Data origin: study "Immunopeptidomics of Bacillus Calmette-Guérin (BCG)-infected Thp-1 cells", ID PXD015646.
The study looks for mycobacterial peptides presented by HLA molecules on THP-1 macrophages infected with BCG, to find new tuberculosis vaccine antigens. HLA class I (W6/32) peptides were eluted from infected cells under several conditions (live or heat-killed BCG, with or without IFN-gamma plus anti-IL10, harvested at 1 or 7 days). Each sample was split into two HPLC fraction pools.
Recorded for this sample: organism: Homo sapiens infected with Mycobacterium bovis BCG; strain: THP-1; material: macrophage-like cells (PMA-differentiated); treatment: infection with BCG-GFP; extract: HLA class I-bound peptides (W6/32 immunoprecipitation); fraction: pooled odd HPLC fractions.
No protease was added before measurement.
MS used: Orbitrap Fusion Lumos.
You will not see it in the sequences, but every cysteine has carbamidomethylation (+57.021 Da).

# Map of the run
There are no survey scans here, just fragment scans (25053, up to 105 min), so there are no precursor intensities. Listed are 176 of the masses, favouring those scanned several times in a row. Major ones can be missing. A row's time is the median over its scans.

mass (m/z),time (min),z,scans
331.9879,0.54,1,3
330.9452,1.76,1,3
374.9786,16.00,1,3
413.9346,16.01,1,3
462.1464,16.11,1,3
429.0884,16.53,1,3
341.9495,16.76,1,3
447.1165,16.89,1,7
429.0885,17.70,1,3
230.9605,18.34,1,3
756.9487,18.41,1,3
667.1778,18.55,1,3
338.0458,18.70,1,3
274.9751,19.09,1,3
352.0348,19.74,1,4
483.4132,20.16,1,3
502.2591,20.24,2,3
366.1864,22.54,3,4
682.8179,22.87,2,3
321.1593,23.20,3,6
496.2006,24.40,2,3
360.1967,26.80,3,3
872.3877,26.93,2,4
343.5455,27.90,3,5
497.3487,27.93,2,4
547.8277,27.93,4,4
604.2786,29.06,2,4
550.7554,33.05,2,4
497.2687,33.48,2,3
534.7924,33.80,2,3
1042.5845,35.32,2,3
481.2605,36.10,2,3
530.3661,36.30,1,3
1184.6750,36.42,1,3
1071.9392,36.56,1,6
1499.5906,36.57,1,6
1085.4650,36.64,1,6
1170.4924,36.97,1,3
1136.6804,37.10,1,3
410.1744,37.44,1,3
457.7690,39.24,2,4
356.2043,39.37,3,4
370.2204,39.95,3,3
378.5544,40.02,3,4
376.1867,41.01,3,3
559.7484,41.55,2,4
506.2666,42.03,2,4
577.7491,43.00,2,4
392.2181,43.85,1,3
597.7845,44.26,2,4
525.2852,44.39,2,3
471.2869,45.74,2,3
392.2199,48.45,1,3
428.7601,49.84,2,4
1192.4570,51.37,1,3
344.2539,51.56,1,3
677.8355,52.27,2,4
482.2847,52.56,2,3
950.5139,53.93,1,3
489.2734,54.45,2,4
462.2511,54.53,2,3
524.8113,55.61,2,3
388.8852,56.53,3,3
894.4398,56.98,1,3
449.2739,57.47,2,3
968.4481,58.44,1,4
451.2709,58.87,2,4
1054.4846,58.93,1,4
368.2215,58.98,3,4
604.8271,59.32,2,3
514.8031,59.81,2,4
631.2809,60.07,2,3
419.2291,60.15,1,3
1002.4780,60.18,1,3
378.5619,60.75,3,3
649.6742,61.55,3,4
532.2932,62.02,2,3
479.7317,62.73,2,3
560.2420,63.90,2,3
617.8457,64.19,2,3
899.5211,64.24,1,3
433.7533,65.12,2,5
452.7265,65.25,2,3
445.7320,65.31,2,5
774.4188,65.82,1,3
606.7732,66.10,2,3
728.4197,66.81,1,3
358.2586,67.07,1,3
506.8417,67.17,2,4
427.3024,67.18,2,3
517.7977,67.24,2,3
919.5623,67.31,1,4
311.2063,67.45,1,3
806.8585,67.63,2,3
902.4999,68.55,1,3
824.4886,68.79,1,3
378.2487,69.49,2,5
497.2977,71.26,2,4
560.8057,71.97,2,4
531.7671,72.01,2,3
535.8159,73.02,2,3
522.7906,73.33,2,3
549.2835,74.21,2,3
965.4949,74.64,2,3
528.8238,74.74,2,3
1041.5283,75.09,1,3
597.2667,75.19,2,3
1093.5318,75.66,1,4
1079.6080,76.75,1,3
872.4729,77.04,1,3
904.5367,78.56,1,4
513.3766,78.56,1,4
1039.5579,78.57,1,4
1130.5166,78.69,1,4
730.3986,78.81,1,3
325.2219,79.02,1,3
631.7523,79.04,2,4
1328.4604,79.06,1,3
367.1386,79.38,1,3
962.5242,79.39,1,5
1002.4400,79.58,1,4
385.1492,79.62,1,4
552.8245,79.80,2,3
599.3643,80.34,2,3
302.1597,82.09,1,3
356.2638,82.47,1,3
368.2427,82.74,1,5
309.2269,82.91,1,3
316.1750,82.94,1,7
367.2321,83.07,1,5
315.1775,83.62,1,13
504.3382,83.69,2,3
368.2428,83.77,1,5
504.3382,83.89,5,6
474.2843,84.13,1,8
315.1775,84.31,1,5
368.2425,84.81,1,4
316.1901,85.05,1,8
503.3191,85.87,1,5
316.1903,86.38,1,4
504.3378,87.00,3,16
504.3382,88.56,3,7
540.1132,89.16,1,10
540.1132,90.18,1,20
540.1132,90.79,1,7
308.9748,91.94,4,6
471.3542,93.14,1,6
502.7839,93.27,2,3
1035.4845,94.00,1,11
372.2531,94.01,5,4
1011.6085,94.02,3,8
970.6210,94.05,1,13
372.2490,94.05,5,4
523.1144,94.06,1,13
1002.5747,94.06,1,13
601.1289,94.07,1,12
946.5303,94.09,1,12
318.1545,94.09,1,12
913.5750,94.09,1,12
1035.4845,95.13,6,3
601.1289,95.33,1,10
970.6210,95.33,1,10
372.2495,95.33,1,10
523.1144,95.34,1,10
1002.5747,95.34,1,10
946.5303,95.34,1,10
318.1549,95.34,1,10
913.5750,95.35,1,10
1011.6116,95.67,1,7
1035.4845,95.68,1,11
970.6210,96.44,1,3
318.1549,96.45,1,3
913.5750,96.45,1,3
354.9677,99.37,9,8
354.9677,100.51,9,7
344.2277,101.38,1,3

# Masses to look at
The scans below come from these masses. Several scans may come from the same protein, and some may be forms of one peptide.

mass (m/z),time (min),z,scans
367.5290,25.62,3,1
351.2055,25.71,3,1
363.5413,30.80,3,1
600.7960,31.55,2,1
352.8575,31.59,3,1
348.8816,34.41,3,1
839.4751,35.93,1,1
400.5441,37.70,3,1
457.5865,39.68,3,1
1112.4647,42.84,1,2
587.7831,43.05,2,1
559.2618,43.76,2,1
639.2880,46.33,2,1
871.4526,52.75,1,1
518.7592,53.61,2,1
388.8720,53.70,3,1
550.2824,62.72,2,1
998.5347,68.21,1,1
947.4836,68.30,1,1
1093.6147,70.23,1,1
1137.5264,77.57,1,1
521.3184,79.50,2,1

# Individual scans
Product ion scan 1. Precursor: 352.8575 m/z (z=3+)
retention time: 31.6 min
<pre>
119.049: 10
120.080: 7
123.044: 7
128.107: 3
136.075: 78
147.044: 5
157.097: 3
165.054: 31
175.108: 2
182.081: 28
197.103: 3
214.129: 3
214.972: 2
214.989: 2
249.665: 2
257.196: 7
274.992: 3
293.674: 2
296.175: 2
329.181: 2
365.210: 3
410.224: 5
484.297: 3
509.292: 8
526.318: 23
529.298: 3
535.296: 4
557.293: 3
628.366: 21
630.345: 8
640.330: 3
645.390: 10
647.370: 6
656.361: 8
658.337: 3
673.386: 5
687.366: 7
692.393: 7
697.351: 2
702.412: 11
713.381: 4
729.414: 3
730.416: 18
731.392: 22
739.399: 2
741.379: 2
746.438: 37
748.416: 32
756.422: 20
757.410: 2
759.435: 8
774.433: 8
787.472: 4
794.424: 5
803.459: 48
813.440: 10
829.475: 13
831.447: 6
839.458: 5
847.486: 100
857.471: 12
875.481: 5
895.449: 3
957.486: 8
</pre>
Proposed sequence: VGRGRFTTY
Assignment confidence: 99%
From: Sorting nexin-3 (SNX3, O60493, Homo sapiens)
Interpreted peaks:
120.080	imm(F)
136.075	imm(Y)
157.097	b2
182.081	y1
509.292	b5-NH3
526.318	b5
645.390	a6
656.361	b6-NH3
673.386	b6
746.438	a7
756.422	b7-H2O
757.410	b7-NH3
774.433	b7
847.486	a8
857.471	b8-H2O
875.481	b8
957.486	y8

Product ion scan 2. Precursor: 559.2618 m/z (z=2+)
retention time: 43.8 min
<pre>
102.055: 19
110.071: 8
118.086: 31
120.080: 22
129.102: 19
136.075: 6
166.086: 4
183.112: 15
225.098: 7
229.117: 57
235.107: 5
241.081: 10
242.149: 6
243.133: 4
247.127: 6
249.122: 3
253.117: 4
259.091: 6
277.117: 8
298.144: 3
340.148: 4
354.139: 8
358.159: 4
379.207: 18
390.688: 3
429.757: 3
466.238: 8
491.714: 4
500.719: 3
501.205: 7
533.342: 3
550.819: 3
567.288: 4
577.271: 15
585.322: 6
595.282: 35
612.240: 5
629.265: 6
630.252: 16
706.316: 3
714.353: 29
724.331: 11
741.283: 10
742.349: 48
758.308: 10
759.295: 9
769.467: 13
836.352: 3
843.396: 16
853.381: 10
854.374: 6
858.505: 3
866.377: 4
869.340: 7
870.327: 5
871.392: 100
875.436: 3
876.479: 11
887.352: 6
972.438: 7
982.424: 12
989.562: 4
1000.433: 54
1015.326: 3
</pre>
Proposed sequence: IQHSEFEEV
Assignment confidence: 99%
From: Zinc finger MIZ domain-containing protein 1 (ZMIZ1, Q9ULJ6, Homo sapiens)
Interpreted peaks:
102.055	imm(E)
110.071	imm(H)
118.086	y1
120.080	imm(F)
225.098	int(HS)
229.117	y2-H2O
241.081	int(EE-H2O)
242.149	b2
247.127	y2
249.122	int(EF-CO)
259.091	int(EE)
277.117	int(EF)
298.144	b5^2+
354.139	int(HSE)
358.159	y3-H2O
379.207	b3
466.238	b4
491.714	b8-H2O^2+
500.719	b8^2+
501.205	int(HSEF)
567.288	a5
577.271	b5-H2O
595.282	b5
714.353	a6
724.331	b6-H2O
742.349	b6
843.396	a7
853.381	b7-H2O
871.392	b7
972.438	a8
982.424	b8-H2O
1000.433	b8

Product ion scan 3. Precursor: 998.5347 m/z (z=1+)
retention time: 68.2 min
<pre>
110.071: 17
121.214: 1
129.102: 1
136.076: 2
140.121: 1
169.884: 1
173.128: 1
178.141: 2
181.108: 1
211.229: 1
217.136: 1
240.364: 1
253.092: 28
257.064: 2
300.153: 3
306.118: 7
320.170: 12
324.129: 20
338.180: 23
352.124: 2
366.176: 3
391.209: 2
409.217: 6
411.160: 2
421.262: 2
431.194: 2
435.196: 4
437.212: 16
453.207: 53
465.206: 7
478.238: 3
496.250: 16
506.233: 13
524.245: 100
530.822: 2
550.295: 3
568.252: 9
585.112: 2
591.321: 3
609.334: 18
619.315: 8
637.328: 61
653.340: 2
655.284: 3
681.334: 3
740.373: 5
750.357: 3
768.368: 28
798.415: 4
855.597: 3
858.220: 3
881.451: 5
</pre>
Proposed sequence: SLHDAIMIV
Assignment confidence: 99%
From: T-complex protein 1 subunit eta (CCT7, Q99832, Homo sapiens)
Interpreted peaks:
110.071	imm(H)
173.128	a2
253.092	int(HD)
300.153	int(DAI)
324.129	int(HDA)
338.180	b3
366.176	int(LHD)
431.194	int(DAIM)
435.196	b4-H2O
437.212	int(LHDA)
453.207	b4
496.250	a5
506.233	b5-H2O
524.245	b5
609.334	a6
619.315	b6-H2O
637.328	b6
740.373	a7
750.357	b7-H2O
768.368	b7
798.415	y7
881.451	b8

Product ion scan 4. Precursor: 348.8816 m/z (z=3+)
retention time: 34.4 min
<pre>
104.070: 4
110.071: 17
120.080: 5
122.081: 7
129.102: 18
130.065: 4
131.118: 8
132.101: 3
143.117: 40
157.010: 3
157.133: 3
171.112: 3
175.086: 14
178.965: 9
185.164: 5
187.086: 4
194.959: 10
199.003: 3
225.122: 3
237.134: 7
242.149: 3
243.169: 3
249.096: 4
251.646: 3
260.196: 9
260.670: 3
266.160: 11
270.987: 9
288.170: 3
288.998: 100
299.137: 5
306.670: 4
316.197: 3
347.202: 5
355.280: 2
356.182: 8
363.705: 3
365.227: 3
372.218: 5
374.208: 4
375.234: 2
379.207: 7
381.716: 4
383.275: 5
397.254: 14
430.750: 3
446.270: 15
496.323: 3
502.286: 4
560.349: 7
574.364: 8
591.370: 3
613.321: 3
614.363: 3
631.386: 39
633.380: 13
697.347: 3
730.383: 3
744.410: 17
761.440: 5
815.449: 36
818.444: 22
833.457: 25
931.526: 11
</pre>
Proposed sequence: GLLQHVHKI
Assignment confidence: 99%
From: Partitioning defective 6 homolog beta (PARD6B, Q9BYG5, Homo sapiens)
Interpreted peaks:
110.071	imm(H)
132.101	y1
143.117	a2
171.112	b2
243.169	y2-NH3
260.196	y2
365.227	int(VHK)
379.207	int(LQH)
397.254	y3
496.323	y4
502.286	int(HVHK)
633.380	y5
744.410	y6-NH3
761.440	y6

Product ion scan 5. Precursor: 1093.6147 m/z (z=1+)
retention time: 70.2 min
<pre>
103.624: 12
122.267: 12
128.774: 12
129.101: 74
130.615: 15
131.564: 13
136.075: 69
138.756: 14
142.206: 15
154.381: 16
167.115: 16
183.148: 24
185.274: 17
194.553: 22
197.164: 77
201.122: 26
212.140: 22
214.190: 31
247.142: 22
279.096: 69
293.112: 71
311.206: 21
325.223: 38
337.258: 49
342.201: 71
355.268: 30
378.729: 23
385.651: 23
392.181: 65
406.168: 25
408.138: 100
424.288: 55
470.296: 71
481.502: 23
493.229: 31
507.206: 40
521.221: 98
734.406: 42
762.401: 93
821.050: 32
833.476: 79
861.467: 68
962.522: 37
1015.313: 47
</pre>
Proposed sequence: KILDYEVTL
Assignment confidence: 98%
From: Interleukin-6 receptor subunit beta (IL6ST, P40189, Homo sapiens)
Interpreted peaks:
136.075	imm(Y)
214.190	a2
342.201	int(ILD)
355.268	b3
392.181	int(LDY)
408.138	int(DYE)
470.296	b4
493.229	int(YEVT)
507.206	int(DYEV)
521.221	int(LDYE)
734.406	a6
762.401	b6
833.476	a7
861.467	b7
962.522	b8

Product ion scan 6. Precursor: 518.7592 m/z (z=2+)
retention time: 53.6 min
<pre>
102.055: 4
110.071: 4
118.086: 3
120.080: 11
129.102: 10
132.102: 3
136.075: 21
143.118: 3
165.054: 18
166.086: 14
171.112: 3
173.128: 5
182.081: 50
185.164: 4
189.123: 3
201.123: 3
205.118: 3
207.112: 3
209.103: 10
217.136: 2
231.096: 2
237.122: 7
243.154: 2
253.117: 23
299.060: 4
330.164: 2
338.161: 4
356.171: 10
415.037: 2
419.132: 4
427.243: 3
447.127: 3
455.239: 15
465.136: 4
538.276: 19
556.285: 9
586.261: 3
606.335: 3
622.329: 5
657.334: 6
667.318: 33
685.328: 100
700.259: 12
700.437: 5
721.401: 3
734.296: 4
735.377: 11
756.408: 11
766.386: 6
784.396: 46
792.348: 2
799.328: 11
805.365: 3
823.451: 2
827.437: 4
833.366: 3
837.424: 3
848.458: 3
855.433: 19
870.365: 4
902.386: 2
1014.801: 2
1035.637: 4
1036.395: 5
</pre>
Proposed sequence: HAFVTEVAY
Assignment confidence: 99%
From: Dihydroxyacetone phosphate acyltransferase (GNPAT, O15228, Homo sapiens)
Interpreted peaks:
102.055	imm(E)
110.071	imm(H)
120.080	imm(F)
136.075	imm(Y)
143.118	int(VA-CO)
171.112	int(VA)
173.128	int(VT-CO)
182.081	y1
201.123	int(VT)
209.103	b2
231.096	int(TE)
253.117	y2
330.164	int(VTE)
338.161	b3-H2O
356.171	b3
427.243	a4
455.239	b4
538.276	b5-H2O
556.285	b5
657.334	a6
667.318	b6-H2O
685.328	b6
766.386	b7-H2O
784.396	b7
827.437	a8
837.424	b8-H2O
855.433	b8

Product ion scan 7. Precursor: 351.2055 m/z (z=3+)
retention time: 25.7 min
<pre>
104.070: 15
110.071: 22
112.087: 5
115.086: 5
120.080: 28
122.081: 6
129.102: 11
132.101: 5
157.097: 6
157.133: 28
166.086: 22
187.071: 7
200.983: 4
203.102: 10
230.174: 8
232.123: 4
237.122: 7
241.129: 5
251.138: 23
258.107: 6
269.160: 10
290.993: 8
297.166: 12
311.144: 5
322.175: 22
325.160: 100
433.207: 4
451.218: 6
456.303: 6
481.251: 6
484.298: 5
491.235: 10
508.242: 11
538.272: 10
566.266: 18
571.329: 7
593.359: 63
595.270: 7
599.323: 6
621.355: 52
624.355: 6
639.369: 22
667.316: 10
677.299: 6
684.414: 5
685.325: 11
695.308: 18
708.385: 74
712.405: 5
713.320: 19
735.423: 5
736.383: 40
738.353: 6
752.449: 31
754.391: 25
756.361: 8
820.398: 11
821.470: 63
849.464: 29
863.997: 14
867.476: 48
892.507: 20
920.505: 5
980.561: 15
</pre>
Proposed sequence: ALDKRQAHL
Assignment confidence: 99%
From: Small ribosomal subunit protein eS12 (RPS12, P25398, Homo sapiens)
Interpreted peaks:
110.071	imm(H)
112.087	imm(R-NH3)
132.101	y1
157.133	a2
269.160	y2
624.355	y5
684.414	a6
712.405	b6
735.423	y6-NH3
752.449	y6
849.464	y7-H2O
867.476	y7
892.507	a8
920.505	b8
980.561	y8

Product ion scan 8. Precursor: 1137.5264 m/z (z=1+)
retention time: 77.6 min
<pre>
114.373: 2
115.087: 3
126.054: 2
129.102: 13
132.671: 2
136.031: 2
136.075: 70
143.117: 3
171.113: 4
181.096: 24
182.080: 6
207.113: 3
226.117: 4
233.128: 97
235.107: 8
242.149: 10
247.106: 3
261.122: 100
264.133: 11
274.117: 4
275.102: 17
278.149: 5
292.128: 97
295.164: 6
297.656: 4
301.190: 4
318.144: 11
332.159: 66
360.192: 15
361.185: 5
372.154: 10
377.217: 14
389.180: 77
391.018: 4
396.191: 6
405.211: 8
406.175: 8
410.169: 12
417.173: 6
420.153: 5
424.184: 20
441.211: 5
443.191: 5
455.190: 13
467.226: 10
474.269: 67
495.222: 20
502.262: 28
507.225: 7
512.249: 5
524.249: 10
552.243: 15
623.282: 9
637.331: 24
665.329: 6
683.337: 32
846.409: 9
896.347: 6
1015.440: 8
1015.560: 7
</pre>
Proposed sequence: YQYPYAGLY
Assignment confidence: 99%
From: Pleckstrin homology domain-containing family B member 2 (PLEKHB2, Q96CS7, Homo sapiens)
Interpreted peaks:
136.075	imm(Y)
182.080	y1
242.149	int(AGL)
264.133	a2
292.128	b2
295.164	y2
332.159	int(PYA)
389.180	int(QYP)
405.211	y4-H2O
424.184	int(YPY)
455.190	b3
495.222	int(YPYA)
502.262	int(PYAGL)
524.249	a4
552.243	b4
683.337	y6

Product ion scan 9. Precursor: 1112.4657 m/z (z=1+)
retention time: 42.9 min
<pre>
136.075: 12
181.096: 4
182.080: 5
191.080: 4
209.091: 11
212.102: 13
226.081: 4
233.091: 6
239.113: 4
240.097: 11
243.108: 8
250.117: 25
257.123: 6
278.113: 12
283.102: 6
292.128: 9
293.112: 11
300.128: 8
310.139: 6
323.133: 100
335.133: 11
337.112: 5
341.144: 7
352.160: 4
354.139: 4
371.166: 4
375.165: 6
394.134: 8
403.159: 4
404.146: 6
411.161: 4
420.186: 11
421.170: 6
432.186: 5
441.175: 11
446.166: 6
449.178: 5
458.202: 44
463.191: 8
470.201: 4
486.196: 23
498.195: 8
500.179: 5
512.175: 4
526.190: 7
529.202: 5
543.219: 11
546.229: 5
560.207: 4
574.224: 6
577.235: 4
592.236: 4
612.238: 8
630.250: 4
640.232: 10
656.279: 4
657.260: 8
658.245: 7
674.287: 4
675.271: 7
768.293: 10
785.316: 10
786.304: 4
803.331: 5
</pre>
Proposed sequence: EPNYGNQQY
Assignment confidence: 99%
From: Zinc finger MIZ domain-containing protein 1 (ZMIZ1, Q9ULJ6, Homo sapiens)
Interpreted peaks:
136.075	imm(Y)
182.080	y1
292.128	y2-H2O
310.139	y2
341.144	b3
420.186	y3-H2O
486.196	b4-H2O
543.219	b5-H2O
592.236	y5-NH3
657.260	b6-H2O
658.245	b6-NH3
675.271	b6
785.316	b7-H2O
786.304	b7-NH3
803.331	b7

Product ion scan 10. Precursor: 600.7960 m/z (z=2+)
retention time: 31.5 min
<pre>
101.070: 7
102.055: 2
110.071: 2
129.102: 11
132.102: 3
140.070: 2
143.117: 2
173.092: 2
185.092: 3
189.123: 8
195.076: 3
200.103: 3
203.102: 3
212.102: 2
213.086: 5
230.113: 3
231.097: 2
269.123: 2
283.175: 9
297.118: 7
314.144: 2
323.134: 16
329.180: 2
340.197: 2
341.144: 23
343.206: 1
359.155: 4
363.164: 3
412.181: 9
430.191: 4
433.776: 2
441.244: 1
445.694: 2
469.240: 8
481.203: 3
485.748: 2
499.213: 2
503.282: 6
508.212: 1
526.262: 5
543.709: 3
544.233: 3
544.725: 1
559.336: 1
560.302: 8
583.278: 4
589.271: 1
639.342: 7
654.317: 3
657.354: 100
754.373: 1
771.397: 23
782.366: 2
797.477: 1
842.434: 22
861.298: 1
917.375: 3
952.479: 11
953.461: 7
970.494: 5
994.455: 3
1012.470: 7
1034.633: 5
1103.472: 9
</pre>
Proposed sequence: ETQANPGKGEGL
Assignment confidence: 99%
From: Rho GTPase-activating protein 30 (ARHGAP30, Q7Z6I6, Homo sapiens)
Interpreted peaks:
101.070	imm(Q)
102.055	a1
132.102	y1
189.123	y2
200.103	int(QA)
203.102	a2
212.102	int(NP)
213.086	b2-H2O
230.113	int(TQ)
231.097	b2
269.123	int(NPG)
283.175	int(PGK)
314.144	int(QAN)
329.180	y7^2+
340.197	int(PGKG)
341.144	b3-H2O
359.155	b3
412.181	b4-H2O
430.191	b4
469.240	int(PGKGE)
485.748	y10^2+
503.282	y5
526.262	int(PGKGEG)
544.233	b5
560.302	y6
639.342	y7-H2O
657.354	y7
754.373	y8-NH3
771.397	y8
842.434	y9
952.479	y10-H2O
953.461	y10-NH3
970.494	y10
994.455	b10-H2O
1012.470	b10

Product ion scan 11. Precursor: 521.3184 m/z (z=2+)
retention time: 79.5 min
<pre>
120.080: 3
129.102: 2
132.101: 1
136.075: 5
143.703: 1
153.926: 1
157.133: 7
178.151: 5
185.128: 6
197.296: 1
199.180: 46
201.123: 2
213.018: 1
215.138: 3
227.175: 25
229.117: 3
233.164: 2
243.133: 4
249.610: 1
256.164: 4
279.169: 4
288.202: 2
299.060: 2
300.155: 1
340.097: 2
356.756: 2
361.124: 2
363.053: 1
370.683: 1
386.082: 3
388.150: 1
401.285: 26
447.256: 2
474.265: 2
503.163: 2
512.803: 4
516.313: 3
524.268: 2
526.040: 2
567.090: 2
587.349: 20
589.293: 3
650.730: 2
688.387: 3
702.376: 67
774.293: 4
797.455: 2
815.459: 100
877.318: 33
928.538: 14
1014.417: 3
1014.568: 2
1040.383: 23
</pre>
Proposed sequence: LLIDADLRI
Assignment confidence: 99%
From: Homeodomain-interacting protein kinase 3 (HIPK3, Q9H422, Homo sapiens)
Interpreted peaks:
132.101	y1
199.180	a2
201.123	int(ID-CO)
227.175	b2
229.117	int(ID)
288.202	y2
300.155	int(IDA)
401.285	y3
447.256	b8-NH3^2+
512.803	parent-NH3^2+
516.313	y4
587.349	y5
702.376	y6
797.455	y7-H2O
815.459	y7
928.538	y8

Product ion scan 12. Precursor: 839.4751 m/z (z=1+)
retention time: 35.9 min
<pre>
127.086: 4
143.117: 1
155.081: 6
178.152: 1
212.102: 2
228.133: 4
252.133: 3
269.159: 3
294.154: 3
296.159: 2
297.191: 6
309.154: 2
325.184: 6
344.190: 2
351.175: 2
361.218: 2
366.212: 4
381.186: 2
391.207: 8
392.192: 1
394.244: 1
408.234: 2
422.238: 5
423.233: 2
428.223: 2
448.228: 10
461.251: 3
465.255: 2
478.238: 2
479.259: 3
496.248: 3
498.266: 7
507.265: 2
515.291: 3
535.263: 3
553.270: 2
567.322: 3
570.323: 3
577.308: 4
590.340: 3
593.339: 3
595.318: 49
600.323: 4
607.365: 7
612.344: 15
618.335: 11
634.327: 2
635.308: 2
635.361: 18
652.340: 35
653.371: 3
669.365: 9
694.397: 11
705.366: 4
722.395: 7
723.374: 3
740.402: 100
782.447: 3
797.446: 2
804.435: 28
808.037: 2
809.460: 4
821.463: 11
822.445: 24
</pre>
Proposed sequence: GLGPPGRSV
Assignment confidence: 99%
From: Protein SPT2 homolog (SPTY2D1, Q68D10, Homo sapiens)
Interpreted peaks:
127.086	int(GP-CO)
143.117	a2
155.081	int(GP)
228.133	b3
252.133	int(GPP)
297.191	a4
309.154	int(GPPG)
325.184	b4
361.218	y3
394.244	a5
408.234	int(PPGR)
422.238	b5
461.251	b6-H2O
479.259	b6
498.266	y5-NH3
515.291	y5
595.318	y6-NH3
607.365	a7
612.344	y6
618.335	b7-NH3
635.361	b7
652.340	y7-NH3
669.365	y7
694.397	a8
705.366	b8-NH3
722.395	b8
782.447	y8
821.463	parent-H2O
822.445	parent-NH3

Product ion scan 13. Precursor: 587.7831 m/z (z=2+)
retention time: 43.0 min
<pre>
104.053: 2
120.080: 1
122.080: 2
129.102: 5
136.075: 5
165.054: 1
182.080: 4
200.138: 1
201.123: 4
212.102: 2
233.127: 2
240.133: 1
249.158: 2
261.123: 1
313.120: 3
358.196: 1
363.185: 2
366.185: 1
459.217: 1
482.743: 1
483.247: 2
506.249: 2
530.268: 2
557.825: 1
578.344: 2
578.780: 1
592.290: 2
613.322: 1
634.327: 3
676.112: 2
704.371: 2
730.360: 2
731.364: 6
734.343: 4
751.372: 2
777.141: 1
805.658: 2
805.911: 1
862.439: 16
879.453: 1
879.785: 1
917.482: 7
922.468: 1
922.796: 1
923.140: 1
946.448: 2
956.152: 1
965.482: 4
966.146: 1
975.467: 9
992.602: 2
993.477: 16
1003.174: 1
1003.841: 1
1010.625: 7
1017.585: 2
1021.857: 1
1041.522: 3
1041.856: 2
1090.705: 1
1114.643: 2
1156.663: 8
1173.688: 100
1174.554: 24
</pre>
Proposed sequence: DLYRGEKMY
Assignment confidence: 99%
From: Corepressor interacting with RBPJ 1 (CIR1, Q86X95, Homo sapiens)
Interpreted peaks:
104.053	imm(M)
136.075	imm(Y)
182.080	y1
201.123	a2
313.120	y2
530.268	y8^2+
734.343	b6
862.439	b7
946.448	y7
965.482	a8
975.467	b8-H2O
993.477	b8
1041.522	y8-H2O
1174.554	parent

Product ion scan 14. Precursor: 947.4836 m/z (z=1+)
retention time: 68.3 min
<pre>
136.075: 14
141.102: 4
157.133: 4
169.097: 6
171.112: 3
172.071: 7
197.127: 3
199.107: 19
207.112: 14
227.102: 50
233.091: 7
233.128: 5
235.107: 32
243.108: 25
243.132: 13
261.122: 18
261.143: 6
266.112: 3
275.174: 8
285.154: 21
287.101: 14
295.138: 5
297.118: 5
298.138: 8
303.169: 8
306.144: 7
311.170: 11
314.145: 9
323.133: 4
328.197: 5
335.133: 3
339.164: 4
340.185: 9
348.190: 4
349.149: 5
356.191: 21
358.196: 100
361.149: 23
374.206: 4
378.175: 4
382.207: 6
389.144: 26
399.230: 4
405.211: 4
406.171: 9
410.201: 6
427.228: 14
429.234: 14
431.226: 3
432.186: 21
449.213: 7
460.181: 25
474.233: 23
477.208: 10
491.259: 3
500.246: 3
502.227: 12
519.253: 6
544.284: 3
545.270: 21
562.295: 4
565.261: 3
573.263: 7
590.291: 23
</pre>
Proposed sequence: YAIGNAPEL
Assignment confidence: 99%
From: Ubiquitin carboxyl-terminal hydrolase BAP1 (BAP1, Q92560, Homo sapiens)
Interpreted peaks:
136.075	imm(Y)
207.112	a2
235.107	b2
243.108	int(GNA)
243.132	y2-H2O
261.143	y2
285.154	int(IGN)
298.138	int(APE)
340.185	y3-H2O
348.190	b3
356.191	int(AIGN)
358.196	y3
405.211	b4
429.234	y4
491.259	a5
502.227	b5-NH3
519.253	b5
562.295	a6
573.263	b6-NH3
590.291	b6

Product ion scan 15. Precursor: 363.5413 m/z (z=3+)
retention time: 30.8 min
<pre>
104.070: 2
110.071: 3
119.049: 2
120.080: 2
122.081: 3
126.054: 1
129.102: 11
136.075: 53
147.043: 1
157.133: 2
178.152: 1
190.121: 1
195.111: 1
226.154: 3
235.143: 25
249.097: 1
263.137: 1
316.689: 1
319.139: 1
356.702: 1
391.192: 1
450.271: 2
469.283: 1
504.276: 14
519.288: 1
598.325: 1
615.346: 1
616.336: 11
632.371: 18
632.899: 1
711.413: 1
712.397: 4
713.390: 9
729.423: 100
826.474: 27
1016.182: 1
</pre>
Proposed sequence: YVPPKSREL
Assignment confidence: 99%
From: Coronin-1A (CORO1A, P31146, Homo sapiens)
Interpreted peaks:
136.075	imm(Y)
195.111	int(PP)
226.154	int(PK)
235.143	a2
263.137	b2
316.689	y5^2+
356.702	y6-NH3^2+
469.283	int(PKSR)
504.276	y4
598.325	int(PKSRE)
615.346	y5-NH3
632.371	y5
711.413	y6-H2O
712.397	y6-NH3
729.423	y6
826.474	y7

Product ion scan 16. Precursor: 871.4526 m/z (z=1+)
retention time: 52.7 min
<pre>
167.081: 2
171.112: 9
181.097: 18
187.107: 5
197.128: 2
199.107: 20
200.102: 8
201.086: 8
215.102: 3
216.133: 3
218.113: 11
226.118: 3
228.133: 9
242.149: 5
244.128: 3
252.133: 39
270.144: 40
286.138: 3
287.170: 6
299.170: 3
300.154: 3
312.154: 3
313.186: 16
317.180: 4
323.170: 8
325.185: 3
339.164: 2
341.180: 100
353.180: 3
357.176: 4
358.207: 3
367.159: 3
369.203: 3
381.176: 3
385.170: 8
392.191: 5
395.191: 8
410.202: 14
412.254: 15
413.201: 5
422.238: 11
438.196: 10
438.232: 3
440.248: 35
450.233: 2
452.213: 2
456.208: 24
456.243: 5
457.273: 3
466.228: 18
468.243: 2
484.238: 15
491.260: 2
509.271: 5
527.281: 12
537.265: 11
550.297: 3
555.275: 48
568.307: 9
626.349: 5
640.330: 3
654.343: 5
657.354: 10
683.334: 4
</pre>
Proposed sequence: DVPTAAVQA
Assignment confidence: 99%
From: Gamma-interferon-inducible lysosomal thiol reductase (IFI30, P13284, Homo sapiens)
Interpreted peaks:
187.107	a2
200.102	y2-H2O
215.102	b2
218.113	y2
226.118	int(TAA-H2O)
242.149	int(AAV)
244.128	int(TAA)
252.133	int(PTA-H2O)
270.144	int(PTA)
299.170	y3-H2O
312.154	b3
317.180	y3
341.180	int(PTAA)
395.191	b4-H2O
413.201	b4
440.248	int(PTAAV)
456.243	a5
466.228	b5-H2O
484.238	b5
527.281	a6
537.265	b6-H2O
555.275	b6
568.307	int(PTAAVQ)
626.349	a7
640.330	y7-NH3
654.343	b7
657.354	y7

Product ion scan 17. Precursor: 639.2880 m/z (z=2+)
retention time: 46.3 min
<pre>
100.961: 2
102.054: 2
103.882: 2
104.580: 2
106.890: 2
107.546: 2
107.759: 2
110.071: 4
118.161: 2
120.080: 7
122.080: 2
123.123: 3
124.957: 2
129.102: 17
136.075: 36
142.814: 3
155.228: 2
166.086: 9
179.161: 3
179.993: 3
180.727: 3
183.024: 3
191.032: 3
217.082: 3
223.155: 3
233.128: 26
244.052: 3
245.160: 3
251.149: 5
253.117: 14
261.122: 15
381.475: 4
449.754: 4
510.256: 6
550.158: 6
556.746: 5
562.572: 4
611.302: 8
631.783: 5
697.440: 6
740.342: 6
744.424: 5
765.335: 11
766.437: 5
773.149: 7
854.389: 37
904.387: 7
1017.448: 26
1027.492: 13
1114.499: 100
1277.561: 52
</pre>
Proposed sequence: YPYNETKESF
Assignment confidence: 99%
From: Zinc finger protein 189 (ZNF189, O75820, Homo sapiens)
Interpreted peaks:
102.054	imm(E)
120.080	imm(F)
136.075	imm(Y)
166.086	y1
217.082	int(ES)
233.128	a2
253.117	y2
261.122	b2
510.256	y4
556.746	b9^2+
611.302	y5
740.342	y6
854.389	y7
1017.448	y8
1114.499	y9
1277.561	parent

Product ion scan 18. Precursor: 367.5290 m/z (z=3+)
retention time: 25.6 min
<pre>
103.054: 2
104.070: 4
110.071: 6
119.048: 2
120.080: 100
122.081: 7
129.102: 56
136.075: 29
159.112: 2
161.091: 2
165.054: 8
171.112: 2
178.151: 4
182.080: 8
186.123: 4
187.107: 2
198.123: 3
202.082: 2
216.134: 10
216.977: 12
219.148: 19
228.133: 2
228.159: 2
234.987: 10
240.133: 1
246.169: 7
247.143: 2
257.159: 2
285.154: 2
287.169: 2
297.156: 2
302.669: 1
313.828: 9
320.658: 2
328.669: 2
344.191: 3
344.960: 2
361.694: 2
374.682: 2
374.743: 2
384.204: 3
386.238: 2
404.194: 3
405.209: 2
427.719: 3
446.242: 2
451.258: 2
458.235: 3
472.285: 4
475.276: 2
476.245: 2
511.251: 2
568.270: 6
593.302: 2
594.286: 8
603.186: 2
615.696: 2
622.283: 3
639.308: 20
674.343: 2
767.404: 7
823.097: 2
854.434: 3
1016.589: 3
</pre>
Proposed sequence: FVSKAGKSNY
Assignment confidence: 99%
From: Pre-mRNA-splicing factor SYF1 (XAB2, Q9HCS7, Homo sapiens)
Interpreted peaks:
120.080	imm(F)
136.075	imm(Y)
159.112	int(VS-CO)
182.080	y1
186.123	int(GK)
187.107	int(VS)
198.123	int(SK-H2O)
202.082	int(SN)
216.134	int(SK)
219.148	a2
247.143	b2
257.159	int(KAG)
287.169	int(SKA)
344.191	int(SKAG)
384.204	y7^2+
386.238	int(VSKA)
427.719	y8^2+
511.251	y4
568.270	y5
622.283	y6-NH3
639.308	y6
767.404	y7
854.434	y8

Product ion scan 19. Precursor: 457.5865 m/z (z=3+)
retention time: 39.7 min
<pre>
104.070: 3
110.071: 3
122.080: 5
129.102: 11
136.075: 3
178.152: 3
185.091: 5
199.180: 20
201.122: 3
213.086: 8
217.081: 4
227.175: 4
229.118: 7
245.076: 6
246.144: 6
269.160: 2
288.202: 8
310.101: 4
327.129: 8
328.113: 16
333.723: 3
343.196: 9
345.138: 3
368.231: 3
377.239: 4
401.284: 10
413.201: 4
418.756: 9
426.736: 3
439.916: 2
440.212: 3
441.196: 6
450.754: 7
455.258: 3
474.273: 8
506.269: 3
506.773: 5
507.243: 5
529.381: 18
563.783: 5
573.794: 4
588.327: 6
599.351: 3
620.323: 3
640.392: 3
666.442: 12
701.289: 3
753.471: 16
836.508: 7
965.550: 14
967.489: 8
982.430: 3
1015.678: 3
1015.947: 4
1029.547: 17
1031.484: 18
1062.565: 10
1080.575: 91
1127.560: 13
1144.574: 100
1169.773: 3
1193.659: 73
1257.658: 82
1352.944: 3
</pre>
Proposed sequence: ILDEM(+15.99)SHKLRL
Assignment confidence: 99%
From: Dihydroxyacetone phosphate acyltransferase (GNPAT, O15228, Homo sapiens)
Interpreted peaks:
110.071	imm(H)
199.180	a2
201.122	int(LD-CO)
217.081	int(DE-CO)
227.175	b2
229.118	int(LD)
245.076	int(DE)
288.202	y2
333.723	y5^2+
368.231	y6-H2O^2+
377.239	y6^2+
401.284	y3
418.756	y7-CH4SO^2+
450.754	y7^2+
506.269	y8-H2O^2+
529.381	y4
563.783	y9-H2O^2+
620.323	b10^2+
666.442	y5
753.471	y6
836.508	y7-CH4SO
965.550	y8-CH4SO
1029.547	y8
1080.575	y9-CH4SO
1144.574	y9
1193.659	y10-CH4SO
1257.658	y10

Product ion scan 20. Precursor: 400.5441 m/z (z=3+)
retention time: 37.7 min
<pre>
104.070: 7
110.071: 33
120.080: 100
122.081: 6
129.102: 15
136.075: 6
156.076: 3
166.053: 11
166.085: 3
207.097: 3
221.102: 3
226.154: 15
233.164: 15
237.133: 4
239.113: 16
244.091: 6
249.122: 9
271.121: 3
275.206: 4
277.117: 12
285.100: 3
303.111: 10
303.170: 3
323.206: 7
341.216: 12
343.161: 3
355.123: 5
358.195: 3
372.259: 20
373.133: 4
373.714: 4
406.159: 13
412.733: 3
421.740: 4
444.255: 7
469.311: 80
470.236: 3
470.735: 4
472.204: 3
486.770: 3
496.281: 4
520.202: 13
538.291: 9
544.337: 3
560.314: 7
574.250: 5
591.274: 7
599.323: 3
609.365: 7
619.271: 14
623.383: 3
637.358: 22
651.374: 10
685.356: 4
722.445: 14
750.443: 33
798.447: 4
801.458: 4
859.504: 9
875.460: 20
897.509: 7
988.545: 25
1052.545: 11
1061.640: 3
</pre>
Proposed sequence: FLMRHLVHM(+15.99)
Assignment confidence: 99%
From: Rho GTPase-activating protein 30 (ARHGAP30, Q7Z6I6, Homo sapiens)
Interpreted peaks:
110.071	imm(H)
120.080	imm(F)
166.053	y1
233.164	a2
239.113	y2-CH4SO
285.100	y2-H2O
303.111	y2
470.236	y7^2+
538.291	int(LMRH)
685.356	b5
798.447	b6
875.460	y7-CH4SO
897.509	b7
988.545	y8-CH4SO
1052.545	y8

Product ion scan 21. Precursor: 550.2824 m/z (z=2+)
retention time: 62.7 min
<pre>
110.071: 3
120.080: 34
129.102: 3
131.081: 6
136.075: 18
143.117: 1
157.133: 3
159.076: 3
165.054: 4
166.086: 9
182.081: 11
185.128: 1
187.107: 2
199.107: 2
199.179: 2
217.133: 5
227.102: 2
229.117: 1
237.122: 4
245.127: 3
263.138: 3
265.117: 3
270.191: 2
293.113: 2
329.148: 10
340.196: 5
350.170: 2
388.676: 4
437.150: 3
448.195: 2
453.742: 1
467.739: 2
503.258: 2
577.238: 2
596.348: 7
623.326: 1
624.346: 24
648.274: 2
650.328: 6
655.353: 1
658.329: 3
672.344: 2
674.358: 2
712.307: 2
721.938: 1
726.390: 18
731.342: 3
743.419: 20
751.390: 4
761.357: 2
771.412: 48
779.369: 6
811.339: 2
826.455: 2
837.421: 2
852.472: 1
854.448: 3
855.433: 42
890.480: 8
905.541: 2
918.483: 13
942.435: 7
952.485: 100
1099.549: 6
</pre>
Proposed sequence: FPEARAVFY
Assignment confidence: 99%
From: G protein-coupled receptor kinase 6 (GRK6, P43250, Homo sapiens)
Interpreted peaks:
120.080	imm(F)
136.075	imm(Y)
182.081	y1
199.107	int(PE-CO)
217.133	a2
227.102	int(PE)
245.127	b2
329.148	y2
467.739	y8-H2O^2+
624.346	int(PEARAV)
655.353	y5
672.344	b6
726.390	y6
743.419	a7
771.412	b7
837.421	y7-H2O
855.433	y7
890.480	a8
918.483	b8
952.485	y8
1099.549	parent

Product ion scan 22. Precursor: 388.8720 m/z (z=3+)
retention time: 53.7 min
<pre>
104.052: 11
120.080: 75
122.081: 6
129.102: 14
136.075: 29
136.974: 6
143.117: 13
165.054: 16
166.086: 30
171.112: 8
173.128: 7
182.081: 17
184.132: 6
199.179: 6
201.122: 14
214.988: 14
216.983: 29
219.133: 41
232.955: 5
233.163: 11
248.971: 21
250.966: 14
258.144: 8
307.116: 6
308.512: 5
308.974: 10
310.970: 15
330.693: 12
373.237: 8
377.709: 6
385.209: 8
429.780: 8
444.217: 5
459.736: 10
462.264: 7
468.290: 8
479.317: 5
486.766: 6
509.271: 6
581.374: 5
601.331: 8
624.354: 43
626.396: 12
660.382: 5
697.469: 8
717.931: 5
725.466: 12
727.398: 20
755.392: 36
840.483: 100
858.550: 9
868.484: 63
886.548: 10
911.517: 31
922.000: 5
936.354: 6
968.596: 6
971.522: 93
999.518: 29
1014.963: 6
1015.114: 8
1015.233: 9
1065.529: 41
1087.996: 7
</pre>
Proposed sequence: VPRDRMLMF
Assignment confidence: 60%
From: Ral guanine nucleotide dissociation stimulator-like 1 (RGL1, Q9NZL6, Homo sapiens), if the peptide is right
Interpreted peaks:
104.052	imm(M)
120.080	imm(F)
166.086	y1
624.354	b5
727.398	a6
755.392	b6
840.483	a7
868.484	b7
971.522	a8
999.518	b8
1065.529	y8

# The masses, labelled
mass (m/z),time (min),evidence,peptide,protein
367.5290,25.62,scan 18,FVSKAGKSNY,XAB2
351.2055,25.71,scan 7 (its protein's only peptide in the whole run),ALDKRQAHL,RPS12 (rests on one peptide)
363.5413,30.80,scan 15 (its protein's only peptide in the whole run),YVPPKSREL,CORO1A (rests on one peptide)
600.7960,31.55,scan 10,ETQANPGKGEGL,ARHGAP30
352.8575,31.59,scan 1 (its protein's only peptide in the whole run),VGRGRFTTY,SNX3 (rests on one peptide)
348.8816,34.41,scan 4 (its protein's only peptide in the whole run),GLLQHVHKI,PARD6B (rests on one peptide)
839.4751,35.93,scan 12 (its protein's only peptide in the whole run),GLGPPGRSV,SPTY2D1 (rests on one peptide)
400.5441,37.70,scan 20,FLMRHLVHM(+15.99),ARHGAP30
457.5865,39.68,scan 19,ILDEM(+15.99)SHKLRL,GNPAT
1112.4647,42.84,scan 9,EPNYGNQQY,ZMIZ1
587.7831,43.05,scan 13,DLYRGEKMY,CIR1
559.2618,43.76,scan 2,IQHSEFEEV,ZMIZ1
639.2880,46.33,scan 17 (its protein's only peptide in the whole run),YPYNETKESF,ZNF189 (rests on one peptide)
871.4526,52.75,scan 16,DVPTAAVQA,IFI30
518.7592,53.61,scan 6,HAFVTEVAY,GNPAT
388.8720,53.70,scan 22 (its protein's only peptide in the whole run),VPRDRMLMF (uncertain),"RGL1, if the peptide is right (rests on one peptide)"
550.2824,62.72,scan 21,FPEARAVFY,GRK6
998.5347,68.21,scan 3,SLHDAIMIV,CCT7
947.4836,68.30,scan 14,YAIGNAPEL,BAP1
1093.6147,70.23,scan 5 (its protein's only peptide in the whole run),KILDYEVTL,IL6ST (rests on one peptide)
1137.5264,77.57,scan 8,YQYPYAGLY,PLEKHB2
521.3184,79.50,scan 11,LLIDADLRI,HIPK3

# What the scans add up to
- Scans 2 and 9: 2 peptides of Zinc finger MIZ domain-containing protein 1 (ZMIZ1, Q9ULJ6, Homo sapiens). These scans cover residues 410-418 and 806-814 of its 1067 residues.
- Scans 6 and 19: 2 peptides of Dihydroxyacetone phosphate acyltransferase (GNPAT, O15228, Homo sapiens). These scans cover residues 106-116 and 363-371 of its 680 residues.
- Scans 10 and 20: 2 peptides of Rho GTPase-activating protein 30 (ARHGAP30, Q7Z6I6, Homo sapiens). These scans cover residues 147-155 and 1090-1101 of its 1101 residues.